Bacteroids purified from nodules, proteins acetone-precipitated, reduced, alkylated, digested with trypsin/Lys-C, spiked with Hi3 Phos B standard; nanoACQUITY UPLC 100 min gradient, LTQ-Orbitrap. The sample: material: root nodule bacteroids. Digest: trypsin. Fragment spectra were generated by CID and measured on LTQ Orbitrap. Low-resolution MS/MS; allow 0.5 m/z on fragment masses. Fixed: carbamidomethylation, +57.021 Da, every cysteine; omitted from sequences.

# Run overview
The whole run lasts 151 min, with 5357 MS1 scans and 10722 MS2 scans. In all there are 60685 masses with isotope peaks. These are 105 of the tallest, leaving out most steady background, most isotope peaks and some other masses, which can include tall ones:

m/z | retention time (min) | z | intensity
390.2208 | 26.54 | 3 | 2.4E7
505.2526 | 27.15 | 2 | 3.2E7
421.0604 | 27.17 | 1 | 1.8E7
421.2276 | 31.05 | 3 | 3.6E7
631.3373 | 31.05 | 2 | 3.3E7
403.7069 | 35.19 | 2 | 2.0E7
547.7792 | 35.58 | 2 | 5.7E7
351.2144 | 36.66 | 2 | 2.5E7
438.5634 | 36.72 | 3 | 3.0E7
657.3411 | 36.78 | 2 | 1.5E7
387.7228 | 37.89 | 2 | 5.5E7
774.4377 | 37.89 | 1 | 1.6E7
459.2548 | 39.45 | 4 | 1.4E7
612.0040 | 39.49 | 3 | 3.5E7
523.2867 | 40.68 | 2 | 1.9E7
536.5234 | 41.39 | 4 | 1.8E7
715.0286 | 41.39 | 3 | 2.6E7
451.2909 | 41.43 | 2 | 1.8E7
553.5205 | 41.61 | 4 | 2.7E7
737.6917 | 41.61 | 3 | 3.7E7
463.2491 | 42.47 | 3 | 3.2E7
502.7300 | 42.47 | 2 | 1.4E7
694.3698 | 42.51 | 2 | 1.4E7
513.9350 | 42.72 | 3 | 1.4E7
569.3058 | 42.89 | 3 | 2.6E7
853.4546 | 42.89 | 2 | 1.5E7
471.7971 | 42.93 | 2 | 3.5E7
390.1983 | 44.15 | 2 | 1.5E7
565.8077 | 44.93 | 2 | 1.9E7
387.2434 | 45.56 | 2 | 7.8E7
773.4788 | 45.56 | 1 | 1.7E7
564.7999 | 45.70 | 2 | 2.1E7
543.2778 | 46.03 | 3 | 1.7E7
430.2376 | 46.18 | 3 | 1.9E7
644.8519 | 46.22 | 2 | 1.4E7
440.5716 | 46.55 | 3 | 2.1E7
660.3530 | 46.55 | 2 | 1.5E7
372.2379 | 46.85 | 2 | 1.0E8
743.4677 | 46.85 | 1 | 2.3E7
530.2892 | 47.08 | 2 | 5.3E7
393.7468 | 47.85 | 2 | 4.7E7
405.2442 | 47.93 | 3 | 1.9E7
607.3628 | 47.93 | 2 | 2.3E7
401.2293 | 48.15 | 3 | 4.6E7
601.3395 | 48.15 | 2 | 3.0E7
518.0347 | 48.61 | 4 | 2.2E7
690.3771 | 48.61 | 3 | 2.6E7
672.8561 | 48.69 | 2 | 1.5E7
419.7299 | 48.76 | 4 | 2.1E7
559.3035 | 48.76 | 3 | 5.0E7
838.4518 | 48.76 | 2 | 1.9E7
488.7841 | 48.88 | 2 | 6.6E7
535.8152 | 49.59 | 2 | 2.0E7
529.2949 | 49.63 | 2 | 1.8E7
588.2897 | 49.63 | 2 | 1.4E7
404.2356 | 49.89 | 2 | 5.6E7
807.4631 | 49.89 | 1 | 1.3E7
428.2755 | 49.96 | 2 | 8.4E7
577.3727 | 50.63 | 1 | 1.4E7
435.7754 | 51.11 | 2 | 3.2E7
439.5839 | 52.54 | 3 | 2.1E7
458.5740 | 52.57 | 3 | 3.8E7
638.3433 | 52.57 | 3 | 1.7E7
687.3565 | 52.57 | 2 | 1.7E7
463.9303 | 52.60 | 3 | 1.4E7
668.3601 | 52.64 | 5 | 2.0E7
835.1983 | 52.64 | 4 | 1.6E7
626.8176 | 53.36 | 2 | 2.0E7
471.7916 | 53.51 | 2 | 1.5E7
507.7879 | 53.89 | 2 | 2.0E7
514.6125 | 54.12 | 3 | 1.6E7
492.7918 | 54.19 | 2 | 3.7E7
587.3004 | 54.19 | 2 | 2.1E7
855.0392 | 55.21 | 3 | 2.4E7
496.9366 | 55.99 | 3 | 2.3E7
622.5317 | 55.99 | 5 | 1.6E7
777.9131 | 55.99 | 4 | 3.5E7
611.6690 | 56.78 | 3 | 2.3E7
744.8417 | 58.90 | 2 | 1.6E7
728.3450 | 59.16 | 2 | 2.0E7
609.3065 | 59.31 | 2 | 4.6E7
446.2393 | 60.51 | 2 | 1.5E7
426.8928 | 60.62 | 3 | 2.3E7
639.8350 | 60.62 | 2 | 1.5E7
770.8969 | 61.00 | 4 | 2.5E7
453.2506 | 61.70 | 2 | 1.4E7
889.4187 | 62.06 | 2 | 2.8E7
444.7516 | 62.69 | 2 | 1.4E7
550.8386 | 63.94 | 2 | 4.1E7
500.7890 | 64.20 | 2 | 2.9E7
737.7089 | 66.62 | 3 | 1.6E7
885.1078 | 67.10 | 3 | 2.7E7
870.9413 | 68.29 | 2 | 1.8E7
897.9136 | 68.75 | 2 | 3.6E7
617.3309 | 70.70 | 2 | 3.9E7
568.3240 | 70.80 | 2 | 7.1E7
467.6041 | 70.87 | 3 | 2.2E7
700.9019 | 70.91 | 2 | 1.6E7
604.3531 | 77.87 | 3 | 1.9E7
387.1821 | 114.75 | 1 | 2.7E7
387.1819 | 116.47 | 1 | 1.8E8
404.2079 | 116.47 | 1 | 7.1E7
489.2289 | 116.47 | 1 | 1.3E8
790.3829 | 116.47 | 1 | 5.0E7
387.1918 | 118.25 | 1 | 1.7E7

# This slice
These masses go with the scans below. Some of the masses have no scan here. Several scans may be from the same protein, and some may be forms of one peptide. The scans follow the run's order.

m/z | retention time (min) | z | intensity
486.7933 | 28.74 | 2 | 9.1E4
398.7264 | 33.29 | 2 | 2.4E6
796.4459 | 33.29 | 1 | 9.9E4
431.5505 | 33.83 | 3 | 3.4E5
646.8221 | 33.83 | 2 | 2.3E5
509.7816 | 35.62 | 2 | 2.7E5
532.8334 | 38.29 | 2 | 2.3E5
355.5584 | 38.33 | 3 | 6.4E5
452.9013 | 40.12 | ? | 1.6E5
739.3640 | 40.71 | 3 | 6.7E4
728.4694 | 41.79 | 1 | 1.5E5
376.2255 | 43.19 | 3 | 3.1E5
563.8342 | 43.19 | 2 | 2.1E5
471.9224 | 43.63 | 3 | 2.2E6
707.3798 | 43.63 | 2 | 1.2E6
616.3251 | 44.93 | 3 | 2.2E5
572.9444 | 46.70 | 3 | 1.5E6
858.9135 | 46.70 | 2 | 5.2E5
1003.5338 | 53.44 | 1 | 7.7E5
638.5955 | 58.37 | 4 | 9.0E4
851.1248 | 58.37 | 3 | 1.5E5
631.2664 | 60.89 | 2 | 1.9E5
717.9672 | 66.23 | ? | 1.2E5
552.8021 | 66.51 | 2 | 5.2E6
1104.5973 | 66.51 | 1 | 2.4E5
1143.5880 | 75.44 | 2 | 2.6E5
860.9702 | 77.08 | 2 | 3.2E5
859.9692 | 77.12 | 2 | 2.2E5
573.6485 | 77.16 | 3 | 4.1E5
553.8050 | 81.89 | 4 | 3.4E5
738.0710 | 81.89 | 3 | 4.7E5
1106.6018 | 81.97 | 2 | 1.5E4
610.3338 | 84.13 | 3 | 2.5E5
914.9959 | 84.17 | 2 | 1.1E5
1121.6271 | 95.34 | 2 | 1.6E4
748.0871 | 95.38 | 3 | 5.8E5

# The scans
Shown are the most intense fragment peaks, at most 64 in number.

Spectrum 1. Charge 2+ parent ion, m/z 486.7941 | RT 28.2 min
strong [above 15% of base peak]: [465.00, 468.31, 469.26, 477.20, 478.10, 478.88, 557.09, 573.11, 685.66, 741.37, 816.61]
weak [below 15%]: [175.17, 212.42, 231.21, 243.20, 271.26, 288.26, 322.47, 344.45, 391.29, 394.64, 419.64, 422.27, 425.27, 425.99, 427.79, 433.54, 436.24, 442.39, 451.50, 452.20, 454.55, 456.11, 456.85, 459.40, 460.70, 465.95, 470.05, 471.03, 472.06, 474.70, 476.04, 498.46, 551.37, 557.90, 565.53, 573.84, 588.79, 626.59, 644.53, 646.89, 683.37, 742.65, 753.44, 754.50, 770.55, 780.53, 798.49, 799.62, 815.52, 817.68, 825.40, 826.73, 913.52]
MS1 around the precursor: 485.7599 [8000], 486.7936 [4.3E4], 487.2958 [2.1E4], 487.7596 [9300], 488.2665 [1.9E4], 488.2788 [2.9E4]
Sequence: unknown

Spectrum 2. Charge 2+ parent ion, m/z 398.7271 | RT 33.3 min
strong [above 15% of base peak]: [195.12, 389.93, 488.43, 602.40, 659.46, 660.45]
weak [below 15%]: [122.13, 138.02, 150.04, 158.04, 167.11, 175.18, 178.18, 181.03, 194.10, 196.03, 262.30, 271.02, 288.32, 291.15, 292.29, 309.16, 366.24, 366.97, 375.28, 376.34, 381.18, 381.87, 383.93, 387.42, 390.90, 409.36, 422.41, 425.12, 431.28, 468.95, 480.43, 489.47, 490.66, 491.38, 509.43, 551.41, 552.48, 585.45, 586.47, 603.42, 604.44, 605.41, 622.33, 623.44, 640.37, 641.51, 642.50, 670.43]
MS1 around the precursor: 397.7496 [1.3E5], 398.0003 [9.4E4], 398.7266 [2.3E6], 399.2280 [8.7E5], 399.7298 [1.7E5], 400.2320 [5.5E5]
Sequence: HGNLSLR
Estimated probability: 95%
Protein: Formaldehyde dehydrogenase, glutathione-independent (fdhA, A0A6P0DEF3)
Marked peaks: y1 175.18, y2 288.32, y3 375.28, y4 488.43, y5 602.40, y6 659.46, b2 195.12, b3 309.16, b5 509.43, b6 622.33, y1-NH3 158.04, y5-NH3 585.45, b3-H2O 291.15, a2 167.11, prec-H2O^2+ 389.93, y3 iso1 376.34, y4 iso1 489.47, y5-NH3 iso1 586.47, y5 iso1 603.42, b6 iso1 623.44, y6 iso1 660.45

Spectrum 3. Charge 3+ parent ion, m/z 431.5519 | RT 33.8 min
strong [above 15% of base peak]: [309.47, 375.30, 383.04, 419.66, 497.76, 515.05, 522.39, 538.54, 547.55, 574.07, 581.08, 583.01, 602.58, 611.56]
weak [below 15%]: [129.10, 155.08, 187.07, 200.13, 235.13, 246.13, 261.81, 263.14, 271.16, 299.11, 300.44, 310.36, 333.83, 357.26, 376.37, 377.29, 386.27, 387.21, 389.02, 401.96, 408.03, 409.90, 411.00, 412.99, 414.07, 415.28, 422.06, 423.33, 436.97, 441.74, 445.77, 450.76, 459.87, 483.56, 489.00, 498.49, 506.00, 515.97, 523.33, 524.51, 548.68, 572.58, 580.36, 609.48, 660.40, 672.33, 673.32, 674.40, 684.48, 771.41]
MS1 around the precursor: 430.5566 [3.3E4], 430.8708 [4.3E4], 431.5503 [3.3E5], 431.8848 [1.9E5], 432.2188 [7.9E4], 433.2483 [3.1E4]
Sequence: AGAVRDGGSFEAR
Estimated probability: 99%
Protein: Bacterial extracellular solute-binding family protein (DLJ82_1526, A0A2Z4YCG3)
Marked peaks: y2 246.13, y3 375.30, y4 522.39, y4^2+ 261.81, y8^2+ 419.66, y9^2+ 497.76, y10^2+ 547.55, y11^2+ 583.01, y11^3+ 389.02, y12^2+ 611.56, b2 129.10, b3 200.13, b4 299.11, b8 684.48, b9 771.41, b9^2+ 386.27, b10^2+ 459.87, b11^2+ 524.51, y3-H2O 357.26, y9-H2O^2+ 489.00, y10-H2O^2+ 538.54, y11-H2O^2+ 574.07, y12-H2O^2+ 602.58, b9-H2O^2+ 377.29, y3 iso1 376.37, y4 iso1 523.33

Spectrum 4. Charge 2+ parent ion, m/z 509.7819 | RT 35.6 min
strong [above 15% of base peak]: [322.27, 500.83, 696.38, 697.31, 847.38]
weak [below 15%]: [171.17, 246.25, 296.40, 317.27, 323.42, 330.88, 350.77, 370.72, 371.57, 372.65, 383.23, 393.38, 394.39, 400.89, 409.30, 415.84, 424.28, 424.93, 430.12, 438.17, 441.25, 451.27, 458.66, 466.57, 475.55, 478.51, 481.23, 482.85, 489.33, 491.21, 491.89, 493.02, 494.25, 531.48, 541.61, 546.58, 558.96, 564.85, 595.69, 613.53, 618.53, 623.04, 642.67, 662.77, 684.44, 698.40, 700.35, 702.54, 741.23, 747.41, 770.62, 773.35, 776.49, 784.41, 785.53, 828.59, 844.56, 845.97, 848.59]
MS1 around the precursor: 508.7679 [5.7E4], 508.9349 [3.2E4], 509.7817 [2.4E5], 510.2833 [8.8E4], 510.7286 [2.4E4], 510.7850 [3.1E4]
Sequence: VATESTLAAR
Estimated probability: 99%
Protein: mitochondrial processing peptidase (PHAVU_008G133900g, V7B763, Phaseolus vulgaris)
Marked peaks: y2 246.25, y3 317.27, y5 531.48, y6 618.53, y7 747.41, b2 171.17, b7 702.54, b8 773.35, b9 844.56, y8-H2O^2+ 415.84, b4-H2O 383.23, b7-H2O 684.44, prec-H2O^2+ 500.83

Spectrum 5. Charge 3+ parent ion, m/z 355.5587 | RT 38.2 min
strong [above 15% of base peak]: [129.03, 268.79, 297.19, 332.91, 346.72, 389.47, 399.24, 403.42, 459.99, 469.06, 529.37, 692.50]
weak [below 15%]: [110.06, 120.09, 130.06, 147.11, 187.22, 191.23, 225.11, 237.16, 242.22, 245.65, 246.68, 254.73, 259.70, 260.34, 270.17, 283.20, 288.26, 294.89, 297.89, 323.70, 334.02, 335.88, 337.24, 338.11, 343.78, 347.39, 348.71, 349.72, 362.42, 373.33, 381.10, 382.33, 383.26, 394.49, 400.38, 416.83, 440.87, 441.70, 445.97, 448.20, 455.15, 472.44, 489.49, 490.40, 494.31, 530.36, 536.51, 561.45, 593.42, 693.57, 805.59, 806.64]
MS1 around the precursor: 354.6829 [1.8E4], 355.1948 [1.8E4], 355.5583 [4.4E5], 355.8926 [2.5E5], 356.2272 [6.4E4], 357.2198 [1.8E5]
Sequence: RIEHGVILK
Estimated probability: 99%
Protein: Formaldehyde dehydrogenase, glutathione-independent (fdhA, A0A6P0DEF3)
Marked peaks: y1 147.11, y3 373.33, y3^2+ 187.22, y4 472.44, y5 529.37, b2 270.17, b3 399.24, b4^2+ 268.79, b5 593.42, b5^2+ 297.19, b6 692.50, b6^2+ 346.72, b7 805.59, b7^2+ 403.42, b8^2+ 459.99, y7-H2O^2+ 389.47, y1-H2O or a1 129.03, imm H 110.06, b3 iso1 400.38, y5 iso1 530.36, b6 iso1 693.57, b7 iso1 806.64

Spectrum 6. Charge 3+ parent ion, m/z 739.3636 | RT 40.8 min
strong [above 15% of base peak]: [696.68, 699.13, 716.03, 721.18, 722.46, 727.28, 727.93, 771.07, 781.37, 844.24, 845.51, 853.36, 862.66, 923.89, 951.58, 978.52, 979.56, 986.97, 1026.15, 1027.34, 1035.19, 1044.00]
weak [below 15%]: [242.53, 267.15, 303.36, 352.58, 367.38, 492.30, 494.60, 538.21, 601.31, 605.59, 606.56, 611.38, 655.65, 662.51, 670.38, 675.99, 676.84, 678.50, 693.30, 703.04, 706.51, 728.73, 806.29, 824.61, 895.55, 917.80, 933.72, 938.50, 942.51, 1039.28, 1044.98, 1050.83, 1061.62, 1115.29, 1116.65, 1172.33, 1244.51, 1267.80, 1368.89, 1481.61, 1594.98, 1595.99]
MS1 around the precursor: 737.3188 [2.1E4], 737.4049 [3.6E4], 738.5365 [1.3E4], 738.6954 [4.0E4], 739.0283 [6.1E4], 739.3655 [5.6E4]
Sequence: unidentified

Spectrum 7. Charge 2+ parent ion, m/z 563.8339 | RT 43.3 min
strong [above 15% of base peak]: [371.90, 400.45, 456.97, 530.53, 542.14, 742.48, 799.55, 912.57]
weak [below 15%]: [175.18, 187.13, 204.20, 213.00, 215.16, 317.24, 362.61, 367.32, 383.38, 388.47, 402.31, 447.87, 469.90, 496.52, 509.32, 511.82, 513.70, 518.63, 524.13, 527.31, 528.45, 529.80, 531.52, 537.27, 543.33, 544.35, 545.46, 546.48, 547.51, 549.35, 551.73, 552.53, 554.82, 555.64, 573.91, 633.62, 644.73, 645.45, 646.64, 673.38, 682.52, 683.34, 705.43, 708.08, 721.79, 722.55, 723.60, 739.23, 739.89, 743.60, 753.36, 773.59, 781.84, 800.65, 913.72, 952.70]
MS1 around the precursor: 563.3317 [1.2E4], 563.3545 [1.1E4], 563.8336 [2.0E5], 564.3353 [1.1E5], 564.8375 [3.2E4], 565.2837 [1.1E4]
Sequence: TILGPDKNIR
Estimated probability: 98%
Protein: mitochondrial processing peptidase (PHAVU_008G133900g, V7B763, Phaseolus vulgaris)
Marked peaks: y1 175.18, y3 402.31, y4 530.53, y5 645.45, y6 742.48, y6^2+ 371.90, y7 799.55, y7^2+ 400.45, y8 912.57, y8^2+ 456.97, b2 215.16, b9 952.70, a2 187.13, prec-H2O^2+ 554.82, y4 iso1 531.52, y5 iso1 646.64, y6 iso1 743.60, y7 iso1 800.65, y8 iso1 913.72

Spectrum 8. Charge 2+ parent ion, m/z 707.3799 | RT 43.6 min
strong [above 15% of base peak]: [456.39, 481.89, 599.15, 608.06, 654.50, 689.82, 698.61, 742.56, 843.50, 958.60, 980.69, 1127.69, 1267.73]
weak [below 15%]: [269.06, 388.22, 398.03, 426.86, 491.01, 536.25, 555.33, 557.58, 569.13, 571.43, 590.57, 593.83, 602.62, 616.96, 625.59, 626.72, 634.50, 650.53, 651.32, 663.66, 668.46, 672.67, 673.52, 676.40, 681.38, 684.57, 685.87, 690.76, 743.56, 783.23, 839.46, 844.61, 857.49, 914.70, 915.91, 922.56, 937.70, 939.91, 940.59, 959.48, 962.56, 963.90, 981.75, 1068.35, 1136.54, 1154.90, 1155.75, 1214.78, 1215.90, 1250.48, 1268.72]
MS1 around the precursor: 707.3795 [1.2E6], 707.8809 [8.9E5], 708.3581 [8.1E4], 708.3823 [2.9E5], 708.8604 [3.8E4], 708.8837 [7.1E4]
Sequence: AQSFHTGQTPVIK
Estimated probability: 50%
Other possibilities: AQSFHTGQTPVLK (confidence 50%)
Leucine and isoleucine cannot be told apart here.
Protein: Formaldehyde dehydrogenase, glutathione-independent (fdhA, A0A6P0DEF3)
Marked peaks for the first candidate: y4 456.39, y5 557.58, y7 742.56, y8 843.50, y9 980.69, y9^2+ 491.01, y10 1127.69, y11 1214.78, y11^2+ 608.06, b5 571.43, b8 857.49, b9 958.60, b11 1154.90, b12 1267.73, y6-NH3 668.46, y9-H2O 962.56, y11-H2O^2+ 599.15, b6-H2O 654.50, b8-H2O 839.46, b9-H2O 940.59, b11-H2O 1136.54, prec-H2O^2+ 698.61, y7 iso1 743.56, y8 iso1 844.61, b9 iso1 959.48, y9 iso1 981.75, b11 iso1 1155.75, y11 iso1 1215.90, b12 iso1 1268.72

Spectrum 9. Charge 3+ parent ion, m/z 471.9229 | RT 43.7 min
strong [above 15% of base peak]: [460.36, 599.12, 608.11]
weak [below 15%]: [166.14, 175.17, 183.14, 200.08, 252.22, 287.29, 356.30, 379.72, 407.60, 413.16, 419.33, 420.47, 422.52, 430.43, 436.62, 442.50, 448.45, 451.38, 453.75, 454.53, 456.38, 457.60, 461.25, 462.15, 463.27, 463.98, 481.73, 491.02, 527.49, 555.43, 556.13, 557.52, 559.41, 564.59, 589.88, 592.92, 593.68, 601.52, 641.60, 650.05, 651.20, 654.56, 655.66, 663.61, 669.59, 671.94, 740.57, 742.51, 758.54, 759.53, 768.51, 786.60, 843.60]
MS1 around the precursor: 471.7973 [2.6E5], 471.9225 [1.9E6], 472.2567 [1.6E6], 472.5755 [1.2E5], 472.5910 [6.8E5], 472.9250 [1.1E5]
Sequence: AQSFHTGQTPVIK
Estimated probability: 50%
Other possibilities: AQSFHTGQTPVLK (confidence 50%)
Leucine and isoleucine cannot be told apart here.
Protein: Formaldehyde dehydrogenase, glutathione-independent (fdhA, A0A6P0DEF3)
Marked peaks for the first candidate: y4 456.38, y9^2+ 491.02, y10^2+ 564.59, y11^2+ 608.11, y12^2+ 671.94, b2 200.08, b2-NH3 183.14, y11-H2O^2+ or y11-NH3^2+ 599.12

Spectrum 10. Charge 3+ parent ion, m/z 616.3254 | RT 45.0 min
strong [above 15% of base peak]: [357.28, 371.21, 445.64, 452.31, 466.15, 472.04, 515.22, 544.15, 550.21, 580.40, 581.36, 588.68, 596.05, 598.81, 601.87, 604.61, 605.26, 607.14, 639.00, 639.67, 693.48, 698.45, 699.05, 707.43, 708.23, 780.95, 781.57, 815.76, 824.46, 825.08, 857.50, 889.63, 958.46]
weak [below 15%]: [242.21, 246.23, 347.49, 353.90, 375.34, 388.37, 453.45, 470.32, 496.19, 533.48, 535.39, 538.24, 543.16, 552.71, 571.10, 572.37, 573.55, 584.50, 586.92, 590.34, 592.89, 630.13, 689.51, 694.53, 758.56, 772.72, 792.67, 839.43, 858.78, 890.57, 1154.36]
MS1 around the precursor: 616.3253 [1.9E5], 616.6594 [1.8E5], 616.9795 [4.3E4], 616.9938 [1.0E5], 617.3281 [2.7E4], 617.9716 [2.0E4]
Sequence: AQSFHTGQTPVIKYNR
Estimated probability: 50%
Other possibilities: AQSFHTGQTPVLKYNR (confidence 50%)
Leucine and isoleucine cannot be told apart here.
Protein: Formaldehyde dehydrogenase, glutathione-independent (fdhA, A0A6P0DEF3)
Marked peaks for the first candidate: y3 452.31, y4 580.40, y5 693.48, y5^2+ 347.49, y6 792.67, y7 889.63, y7^2+ 445.64, y8^2+ 496.19, y10^2+ 588.68, y11^2+ 639.00, y12^2+ 707.43, y12^3+ 472.04, y13^2+ 780.95, y14^2+ 824.46, y14^3+ 550.21, y15^3+ 592.89, b5 571.10, b8 857.50, b9 958.46, y11-H2O^2+ 630.13, b8-H2O 839.43, b13-H2O^2+ 689.51, b13^3+ or y12-H2O^3+ 466.15, b13^2+ or y12-H2O^2+ 698.45, y3 iso1 453.45, y5 iso1 694.53, y7 iso1 890.57

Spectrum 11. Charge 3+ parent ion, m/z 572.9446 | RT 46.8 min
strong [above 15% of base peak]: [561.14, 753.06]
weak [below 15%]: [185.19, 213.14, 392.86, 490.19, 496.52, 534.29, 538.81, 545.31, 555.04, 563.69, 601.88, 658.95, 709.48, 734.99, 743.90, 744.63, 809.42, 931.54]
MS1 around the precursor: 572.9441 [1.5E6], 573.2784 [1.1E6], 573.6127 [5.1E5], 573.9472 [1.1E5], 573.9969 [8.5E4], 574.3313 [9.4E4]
Sequence: VISTNICGSDQHMVR
Estimated probability: 99%
Protein: Formaldehyde dehydrogenase, glutathione-independent (fdhA, A0A6P0DEF3)
Marked peaks: y9^2+ 545.31, y10^2+ 601.88, y11^2+ 658.95, y12^2+ 709.48, y13^2+ 753.06, y14^2+ 809.42, b2 213.14, y13-H2O^2+ 743.90, a2 185.19

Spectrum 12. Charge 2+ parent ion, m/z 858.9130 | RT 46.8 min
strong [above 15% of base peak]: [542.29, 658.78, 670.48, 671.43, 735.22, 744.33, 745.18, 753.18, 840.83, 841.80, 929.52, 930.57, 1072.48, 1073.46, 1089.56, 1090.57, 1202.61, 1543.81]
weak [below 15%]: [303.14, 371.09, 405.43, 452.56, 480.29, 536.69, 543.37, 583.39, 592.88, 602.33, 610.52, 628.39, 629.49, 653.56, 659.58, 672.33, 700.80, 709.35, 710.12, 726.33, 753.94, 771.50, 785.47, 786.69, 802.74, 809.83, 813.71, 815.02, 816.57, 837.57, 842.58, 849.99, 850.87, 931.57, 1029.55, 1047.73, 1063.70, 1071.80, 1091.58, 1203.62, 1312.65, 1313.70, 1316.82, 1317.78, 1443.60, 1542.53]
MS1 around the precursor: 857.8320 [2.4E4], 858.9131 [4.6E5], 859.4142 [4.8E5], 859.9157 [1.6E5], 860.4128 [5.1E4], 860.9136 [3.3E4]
Sequence: VISTNICGSDQHMVR
Estimated probability: 99%
Protein: Formaldehyde dehydrogenase, glutathione-independent (fdhA, A0A6P0DEF3)
Marked peaks: y3 405.43, y4 542.29, y5 670.48, y6 785.47, y8 929.52, y9 1089.56, y10 1202.61, y11 1316.82, y12^2+ 709.35, y13^2+ 753.18, b6 628.39, b12 1312.65, b13 1443.60, y9-NH3 1072.48, y10-H2O^2+ 592.88, b6-H2O 610.52, b7-NH3 771.50, b10-H2O 1029.55, prec-H2O^2+ 849.99, y4 iso1 543.37, b6 iso1 629.49, y5 iso1 671.43, y8 iso1 930.57, y9 iso1 1090.57, y10 iso1 1203.62, y11 iso1 1317.78

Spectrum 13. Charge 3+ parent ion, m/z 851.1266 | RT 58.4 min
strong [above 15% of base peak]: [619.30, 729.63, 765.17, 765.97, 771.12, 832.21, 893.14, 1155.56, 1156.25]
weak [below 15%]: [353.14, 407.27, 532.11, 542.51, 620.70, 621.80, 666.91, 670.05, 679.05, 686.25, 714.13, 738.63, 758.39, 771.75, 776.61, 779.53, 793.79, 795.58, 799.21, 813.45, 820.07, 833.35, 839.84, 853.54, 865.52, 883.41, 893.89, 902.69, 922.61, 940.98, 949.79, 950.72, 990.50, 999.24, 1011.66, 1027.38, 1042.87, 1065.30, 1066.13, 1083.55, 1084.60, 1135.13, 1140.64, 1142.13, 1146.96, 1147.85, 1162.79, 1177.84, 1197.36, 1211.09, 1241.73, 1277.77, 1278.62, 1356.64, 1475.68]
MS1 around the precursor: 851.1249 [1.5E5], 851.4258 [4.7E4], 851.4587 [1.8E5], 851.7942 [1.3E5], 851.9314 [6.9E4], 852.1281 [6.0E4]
Sequence: LKPESVIAQGTAPHTVGFVEAQGSK
Estimated probability: 99%
Protein: Bacterial extracellular solute-binding family protein (DLJ82_1526, A0A2Z4YCG3)
Marked peaks: y6 619.30, y8 865.52, y9 922.61, y13 1356.64, y13^2+ 679.05, y15^2+ 765.17, y18^2+ 893.14, y19^2+ 949.79, y20^2+ 999.24, y21^2+ 1042.87, y22^3+ 738.63, y23^2+ 1155.56, y23^3+ 771.12, y20-NH3^2+ or y20-H2O^2+ 990.50

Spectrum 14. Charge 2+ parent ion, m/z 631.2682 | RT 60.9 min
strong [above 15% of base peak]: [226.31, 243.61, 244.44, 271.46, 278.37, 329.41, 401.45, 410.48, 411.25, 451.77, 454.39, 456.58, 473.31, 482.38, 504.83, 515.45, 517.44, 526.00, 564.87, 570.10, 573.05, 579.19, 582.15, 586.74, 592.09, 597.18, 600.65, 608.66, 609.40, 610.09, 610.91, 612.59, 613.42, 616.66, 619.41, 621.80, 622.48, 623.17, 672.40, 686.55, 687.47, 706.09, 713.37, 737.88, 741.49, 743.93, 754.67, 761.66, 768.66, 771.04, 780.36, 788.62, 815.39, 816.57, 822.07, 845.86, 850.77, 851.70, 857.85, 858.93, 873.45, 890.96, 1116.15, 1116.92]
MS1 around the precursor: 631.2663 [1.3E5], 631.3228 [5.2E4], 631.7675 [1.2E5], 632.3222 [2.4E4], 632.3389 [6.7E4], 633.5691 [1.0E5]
Sequence: unknown

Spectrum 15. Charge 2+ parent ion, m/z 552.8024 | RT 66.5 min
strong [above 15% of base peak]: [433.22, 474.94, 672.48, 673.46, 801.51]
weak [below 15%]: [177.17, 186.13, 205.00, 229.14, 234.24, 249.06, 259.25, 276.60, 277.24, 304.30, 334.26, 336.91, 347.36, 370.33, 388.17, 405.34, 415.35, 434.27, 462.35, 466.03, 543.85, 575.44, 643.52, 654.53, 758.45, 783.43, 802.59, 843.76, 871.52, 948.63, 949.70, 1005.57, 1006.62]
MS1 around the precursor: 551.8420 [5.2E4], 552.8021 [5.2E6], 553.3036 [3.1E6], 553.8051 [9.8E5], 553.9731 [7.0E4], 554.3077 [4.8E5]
Sequence: VGFEPIDLSK
Estimated probability: 99%
Protein: Formaldehyde dehydrogenase, glutathione-independent (fdhA, A0A6P0DEF3)
Marked peaks: y2 234.24, y3 347.36, y4 462.35, y6 672.48, y6^2+ 336.91, y7 801.51, y8 948.63, y8^2+ 474.94, y9 1005.57, b3 304.30, b4 433.22, b6 643.52, b7 758.45, b8 871.52, y7-H2O 783.43, a4 405.34, prec-H2O^2+ 543.85, b4 iso1 434.27, y6 iso1 673.46, y7 iso1 802.59, y8 iso1 949.70, y9 iso1 1006.62

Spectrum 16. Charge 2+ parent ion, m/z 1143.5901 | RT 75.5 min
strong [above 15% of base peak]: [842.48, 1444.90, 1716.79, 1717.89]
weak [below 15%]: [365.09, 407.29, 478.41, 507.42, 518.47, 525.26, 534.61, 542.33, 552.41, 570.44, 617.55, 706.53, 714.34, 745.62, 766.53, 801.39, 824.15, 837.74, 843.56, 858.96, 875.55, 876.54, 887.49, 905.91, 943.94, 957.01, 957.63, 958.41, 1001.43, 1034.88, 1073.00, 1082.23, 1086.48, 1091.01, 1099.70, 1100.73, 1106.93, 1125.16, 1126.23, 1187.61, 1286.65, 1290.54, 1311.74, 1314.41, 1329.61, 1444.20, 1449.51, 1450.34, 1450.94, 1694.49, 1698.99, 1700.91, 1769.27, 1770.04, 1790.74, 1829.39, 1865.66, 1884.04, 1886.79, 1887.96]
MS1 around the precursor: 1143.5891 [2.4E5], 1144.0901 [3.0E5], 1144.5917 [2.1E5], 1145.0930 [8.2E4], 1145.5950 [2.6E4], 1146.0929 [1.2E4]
Sequence: AAGSIGIPGLYVTEDPGAVDNAAK
Estimated probability: 99%
Protein: Formaldehyde dehydrogenase, glutathione-independent (fdhA, A0A6P0DEF3)
Marked peaks: y9 842.48, y10 957.63, y11 1086.48, y12 1187.61, y13 1286.65, y14 1449.51, y17 1716.79, y17^2+ 858.96, y19 1886.79, y19^2+ 943.94, b7 570.44, b10 837.74, b12 1099.70, b14 1329.61, b15 1444.90, b20 1884.04, y17-H2O 1698.99, b7-H2O 552.41, b14-H2O 1311.74, y9 iso1 843.56, y14 iso1 1450.34, y17 iso1 1717.89, y19 iso1 1887.96

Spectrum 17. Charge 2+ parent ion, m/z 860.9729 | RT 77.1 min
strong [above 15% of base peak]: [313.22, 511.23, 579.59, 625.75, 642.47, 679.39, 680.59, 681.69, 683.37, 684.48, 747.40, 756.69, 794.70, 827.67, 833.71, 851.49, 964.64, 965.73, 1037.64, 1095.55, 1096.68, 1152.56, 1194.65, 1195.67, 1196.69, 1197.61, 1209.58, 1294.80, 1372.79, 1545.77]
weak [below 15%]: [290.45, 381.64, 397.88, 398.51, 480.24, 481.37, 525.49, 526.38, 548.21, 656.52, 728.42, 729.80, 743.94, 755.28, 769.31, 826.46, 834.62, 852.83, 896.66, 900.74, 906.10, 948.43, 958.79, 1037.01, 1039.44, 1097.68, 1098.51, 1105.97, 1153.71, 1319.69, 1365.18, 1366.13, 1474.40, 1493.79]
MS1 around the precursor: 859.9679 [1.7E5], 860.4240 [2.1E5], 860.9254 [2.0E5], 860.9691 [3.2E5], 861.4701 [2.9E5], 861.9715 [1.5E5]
Sequence: ILGAAVVMIGDFN(+0.98)KDR via the M+1 peak
Estimated probability: 85%
Protein: Formaldehyde dehydrogenase, glutathione-independent (fdhA, A0A6P0DEF3)
Marked peaks: y2 290.45, y8 965.73, y9 1096.68, y10 1195.67, y11 1294.80, y14 1493.79, b6 525.49, b15 1545.77, a5 398.51, prec-H2O^2+ 851.49, y9 iso1 1097.68, y10 iso1 1196.69

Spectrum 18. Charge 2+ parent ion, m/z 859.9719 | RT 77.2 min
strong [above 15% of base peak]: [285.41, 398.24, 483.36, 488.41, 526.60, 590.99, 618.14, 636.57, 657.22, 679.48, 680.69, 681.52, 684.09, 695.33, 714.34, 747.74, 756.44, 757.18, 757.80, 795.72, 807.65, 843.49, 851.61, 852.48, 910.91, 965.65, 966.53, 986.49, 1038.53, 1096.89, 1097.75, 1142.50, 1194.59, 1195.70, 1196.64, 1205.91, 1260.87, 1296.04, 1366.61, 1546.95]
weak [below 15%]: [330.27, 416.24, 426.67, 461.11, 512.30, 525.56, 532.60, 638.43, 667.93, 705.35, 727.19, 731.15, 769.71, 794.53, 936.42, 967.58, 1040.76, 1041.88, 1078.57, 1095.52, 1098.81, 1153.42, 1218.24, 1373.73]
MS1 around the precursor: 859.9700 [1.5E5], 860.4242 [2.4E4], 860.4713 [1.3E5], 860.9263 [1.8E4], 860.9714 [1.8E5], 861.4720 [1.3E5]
Sequence: ILGAAVVMIGDFNKDR
Estimated probability: 90%
Protein: Formaldehyde dehydrogenase, glutathione-independent (fdhA, A0A6P0DEF3)
Marked peaks: y4 532.60, y5 679.48, y6 794.53, y9 1095.52, y10 1194.59, b6 525.56, b11 1040.76, y9-NH3 1078.57, y10 iso1 1195.70

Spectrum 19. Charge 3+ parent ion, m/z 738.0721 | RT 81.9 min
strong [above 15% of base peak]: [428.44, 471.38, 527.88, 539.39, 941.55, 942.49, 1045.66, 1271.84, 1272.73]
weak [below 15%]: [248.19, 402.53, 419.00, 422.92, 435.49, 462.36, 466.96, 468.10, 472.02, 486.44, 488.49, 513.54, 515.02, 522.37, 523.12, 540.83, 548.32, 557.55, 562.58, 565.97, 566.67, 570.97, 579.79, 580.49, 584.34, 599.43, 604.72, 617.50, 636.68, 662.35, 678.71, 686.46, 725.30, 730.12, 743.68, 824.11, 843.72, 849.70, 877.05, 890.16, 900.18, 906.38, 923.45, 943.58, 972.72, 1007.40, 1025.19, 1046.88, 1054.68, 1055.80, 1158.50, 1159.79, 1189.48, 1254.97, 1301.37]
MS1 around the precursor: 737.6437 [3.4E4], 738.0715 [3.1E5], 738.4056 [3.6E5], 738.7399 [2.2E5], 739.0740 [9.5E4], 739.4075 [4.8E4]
Sequence: IRDLTMLSDILPTGFHGAVR
Estimated probability: 99%
Protein: Formaldehyde dehydrogenase, glutathione-independent (fdhA, A0A6P0DEF3)
Marked peaks: y5 539.39, y6 686.46, y9 941.55, y9^2+ 471.38, y10 1054.68, y10^2+ 527.88, y11^2+ 584.34, y12^3+ 428.44, b5 599.43, b9 1045.66, b10^2+ 579.79, b11 1271.84, b11^2+ 636.68, y5-NH3 522.37, y9 iso1 942.49, y10 iso1 1055.80, b11 iso1 1272.73

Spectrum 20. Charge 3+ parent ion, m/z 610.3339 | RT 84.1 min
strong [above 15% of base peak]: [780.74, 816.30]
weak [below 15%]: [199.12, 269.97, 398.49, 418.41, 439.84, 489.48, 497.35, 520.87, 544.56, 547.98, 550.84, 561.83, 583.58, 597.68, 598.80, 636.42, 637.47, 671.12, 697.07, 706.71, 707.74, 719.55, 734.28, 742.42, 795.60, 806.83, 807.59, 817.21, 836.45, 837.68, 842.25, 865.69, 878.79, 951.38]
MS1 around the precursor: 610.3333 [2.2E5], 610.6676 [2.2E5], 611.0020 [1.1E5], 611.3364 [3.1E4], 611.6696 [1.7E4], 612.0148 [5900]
Sequence: VVAPERLLDEAFAAAEK
Estimated probability: 99%
Protein: enoyl-CoA hydratase (A4A59_10930, A0A154IQB4)
Marked peaks: y4 418.41, y6 636.42, y8 836.45, y14^2+ 780.74, y14^3+ 520.87, y15^2+ 816.30, y15^3+ 544.56, y16^2+ 865.69, b2 199.12, b11^2+ 597.68, b13^2+ 706.71, b16^2+ 842.25, y6 iso1 637.47

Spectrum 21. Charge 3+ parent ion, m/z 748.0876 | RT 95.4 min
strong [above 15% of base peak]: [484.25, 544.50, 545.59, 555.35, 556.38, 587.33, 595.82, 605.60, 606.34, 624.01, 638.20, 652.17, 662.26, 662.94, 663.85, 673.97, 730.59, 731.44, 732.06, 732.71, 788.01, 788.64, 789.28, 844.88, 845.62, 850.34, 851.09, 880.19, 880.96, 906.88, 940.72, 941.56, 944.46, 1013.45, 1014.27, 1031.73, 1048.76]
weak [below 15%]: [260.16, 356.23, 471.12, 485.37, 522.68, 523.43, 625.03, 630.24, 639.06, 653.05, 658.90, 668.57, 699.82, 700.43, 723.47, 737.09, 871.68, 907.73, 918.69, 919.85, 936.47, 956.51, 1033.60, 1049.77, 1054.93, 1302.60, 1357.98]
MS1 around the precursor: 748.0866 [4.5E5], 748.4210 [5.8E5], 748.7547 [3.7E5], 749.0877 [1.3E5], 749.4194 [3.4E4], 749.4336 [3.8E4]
Sequence: (-17.03)-QLMQAILHDRLPIADIVNAK
Estimated probability: 99%
Protein: Formaldehyde dehydrogenase, glutathione-independent (fdhA, A0A6P0DEF3)
Marked peaks: y5 544.50, y7 730.59, y9 940.72, y9^2+ 471.12, y11^2+ 605.60, y12^2+ 662.94, y13^2+ 731.44, y14^2+ 788.01, y15^2+ 844.88, y16^2+ 880.19, y17^2+ 944.46, b3 356.23, b4 484.25, b5 555.35, b6 668.57, b8 918.69, b9 1033.60, b11^2+ 652.17, b12^2+ 700.43, b15^2+ 850.34, b16^2+ 906.88, b17^2+ 956.51, b18^2+ 1013.45, b19^2+ 1048.76, b4 iso1 485.37, b5 iso1 556.38, y9 iso1 941.56

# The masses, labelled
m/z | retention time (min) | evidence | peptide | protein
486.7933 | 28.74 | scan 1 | unknown | -
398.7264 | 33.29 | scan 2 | HGNLSLR | fdhA
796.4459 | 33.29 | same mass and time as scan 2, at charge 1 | HGNLSLR | fdhA
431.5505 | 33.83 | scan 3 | AGAVRDGGSFEAR | Bacterial extracellular solute-binding family protein (A0A2Z4YCG3)
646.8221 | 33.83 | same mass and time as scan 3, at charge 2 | AGAVRDGGSFEAR | Bacterial extracellular solute-binding family protein (A0A2Z4YCG3)
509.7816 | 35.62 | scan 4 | VATESTLAAR | mitochondrial processing peptidase (V7B763)
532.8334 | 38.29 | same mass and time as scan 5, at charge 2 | RIEHGVILK | fdhA
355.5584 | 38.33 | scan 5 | RIEHGVILK | fdhA
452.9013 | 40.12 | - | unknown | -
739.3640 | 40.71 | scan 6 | unknown | -
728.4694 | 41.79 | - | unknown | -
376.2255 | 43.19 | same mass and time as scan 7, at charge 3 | TILGPDKNIR | mitochondrial processing peptidase (V7B763)
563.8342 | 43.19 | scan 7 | TILGPDKNIR | mitochondrial processing peptidase (V7B763)
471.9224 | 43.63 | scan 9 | AQSFHTGQTPVIK (I or L uncertain) | fdhA
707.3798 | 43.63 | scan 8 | AQSFHTGQTPVIK (I or L uncertain) | fdhA
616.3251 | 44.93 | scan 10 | AQSFHTGQTPVIKYNR (I or L uncertain) | fdhA
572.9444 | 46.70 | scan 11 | VISTNICGSDQHMVR | fdhA
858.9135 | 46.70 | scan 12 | VISTNICGSDQHMVR | fdhA
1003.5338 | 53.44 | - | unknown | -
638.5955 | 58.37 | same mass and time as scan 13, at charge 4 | LKPESVIAQGTAPHTVGFVEAQGSK | Bacterial extracellular solute-binding family protein (A0A2Z4YCG3)
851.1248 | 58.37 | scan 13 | LKPESVIAQGTAPHTVGFVEAQGSK | Bacterial extracellular solute-binding family protein (A0A2Z4YCG3)
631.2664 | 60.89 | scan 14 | unknown | -
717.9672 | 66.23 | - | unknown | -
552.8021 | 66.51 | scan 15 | VGFEPIDLSK | fdhA
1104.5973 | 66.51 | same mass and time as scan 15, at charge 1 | VGFEPIDLSK | fdhA
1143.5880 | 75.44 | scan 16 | AAGSIGIPGLYVTEDPGAVDNAAK | fdhA
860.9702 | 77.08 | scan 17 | ILGAAVVMIGDFN(+0.98)KDR via the M+1 peak | fdhA
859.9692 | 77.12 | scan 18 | ILGAAVVMIGDFNKDR | fdhA
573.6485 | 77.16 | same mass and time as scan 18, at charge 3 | ILGAAVVMIGDFNKDR | fdhA
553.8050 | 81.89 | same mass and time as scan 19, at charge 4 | IRDLTMLSDILPTGFHGAVR | fdhA
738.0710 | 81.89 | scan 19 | IRDLTMLSDILPTGFHGAVR | fdhA
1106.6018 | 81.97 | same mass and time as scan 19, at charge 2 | IRDLTMLSDILPTGFHGAVR | fdhA
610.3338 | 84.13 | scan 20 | VVAPERLLDEAFAAAEK | enoyl-CoA hydratase (A0A154IQB4)
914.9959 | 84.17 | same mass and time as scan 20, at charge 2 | VVAPERLLDEAFAAAEK | enoyl-CoA hydratase (A0A154IQB4)
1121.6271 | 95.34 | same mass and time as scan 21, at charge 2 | (-17.03)-QLMQAILHDRLPIADIVNAK | fdhA
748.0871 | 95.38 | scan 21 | (-17.03)-QLMQAILHDRLPIADIVNAK | fdhA

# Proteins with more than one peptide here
- Scans 2, 5, 8, 9, 10, 11, 12, 15, 16, 17, 18, 19 and 21: 10 peptides of Formaldehyde dehydrogenase, glutathione-independent (fdhA, A0A6P0DEF3). These scans cover residues 32-55, 162-181, 208-223, 230-239, 289-319 and 327-362 of its 396 residues.
- Scans 3 and 13: 2 peptides of Bacterial extracellular solute-binding family protein (DLJ82_1526, A0A2Z4YCG3). These scans cover residues 138-162 and 393-405 of its 432 residues.
- Scans 4 and 7: 2 peptides of mitochondrial processing peptidase (PHAVU_008G133900g, V7B763, Phaseolus vulgaris). These scans cover residues 104-113 and 246-255 of its 515 residues.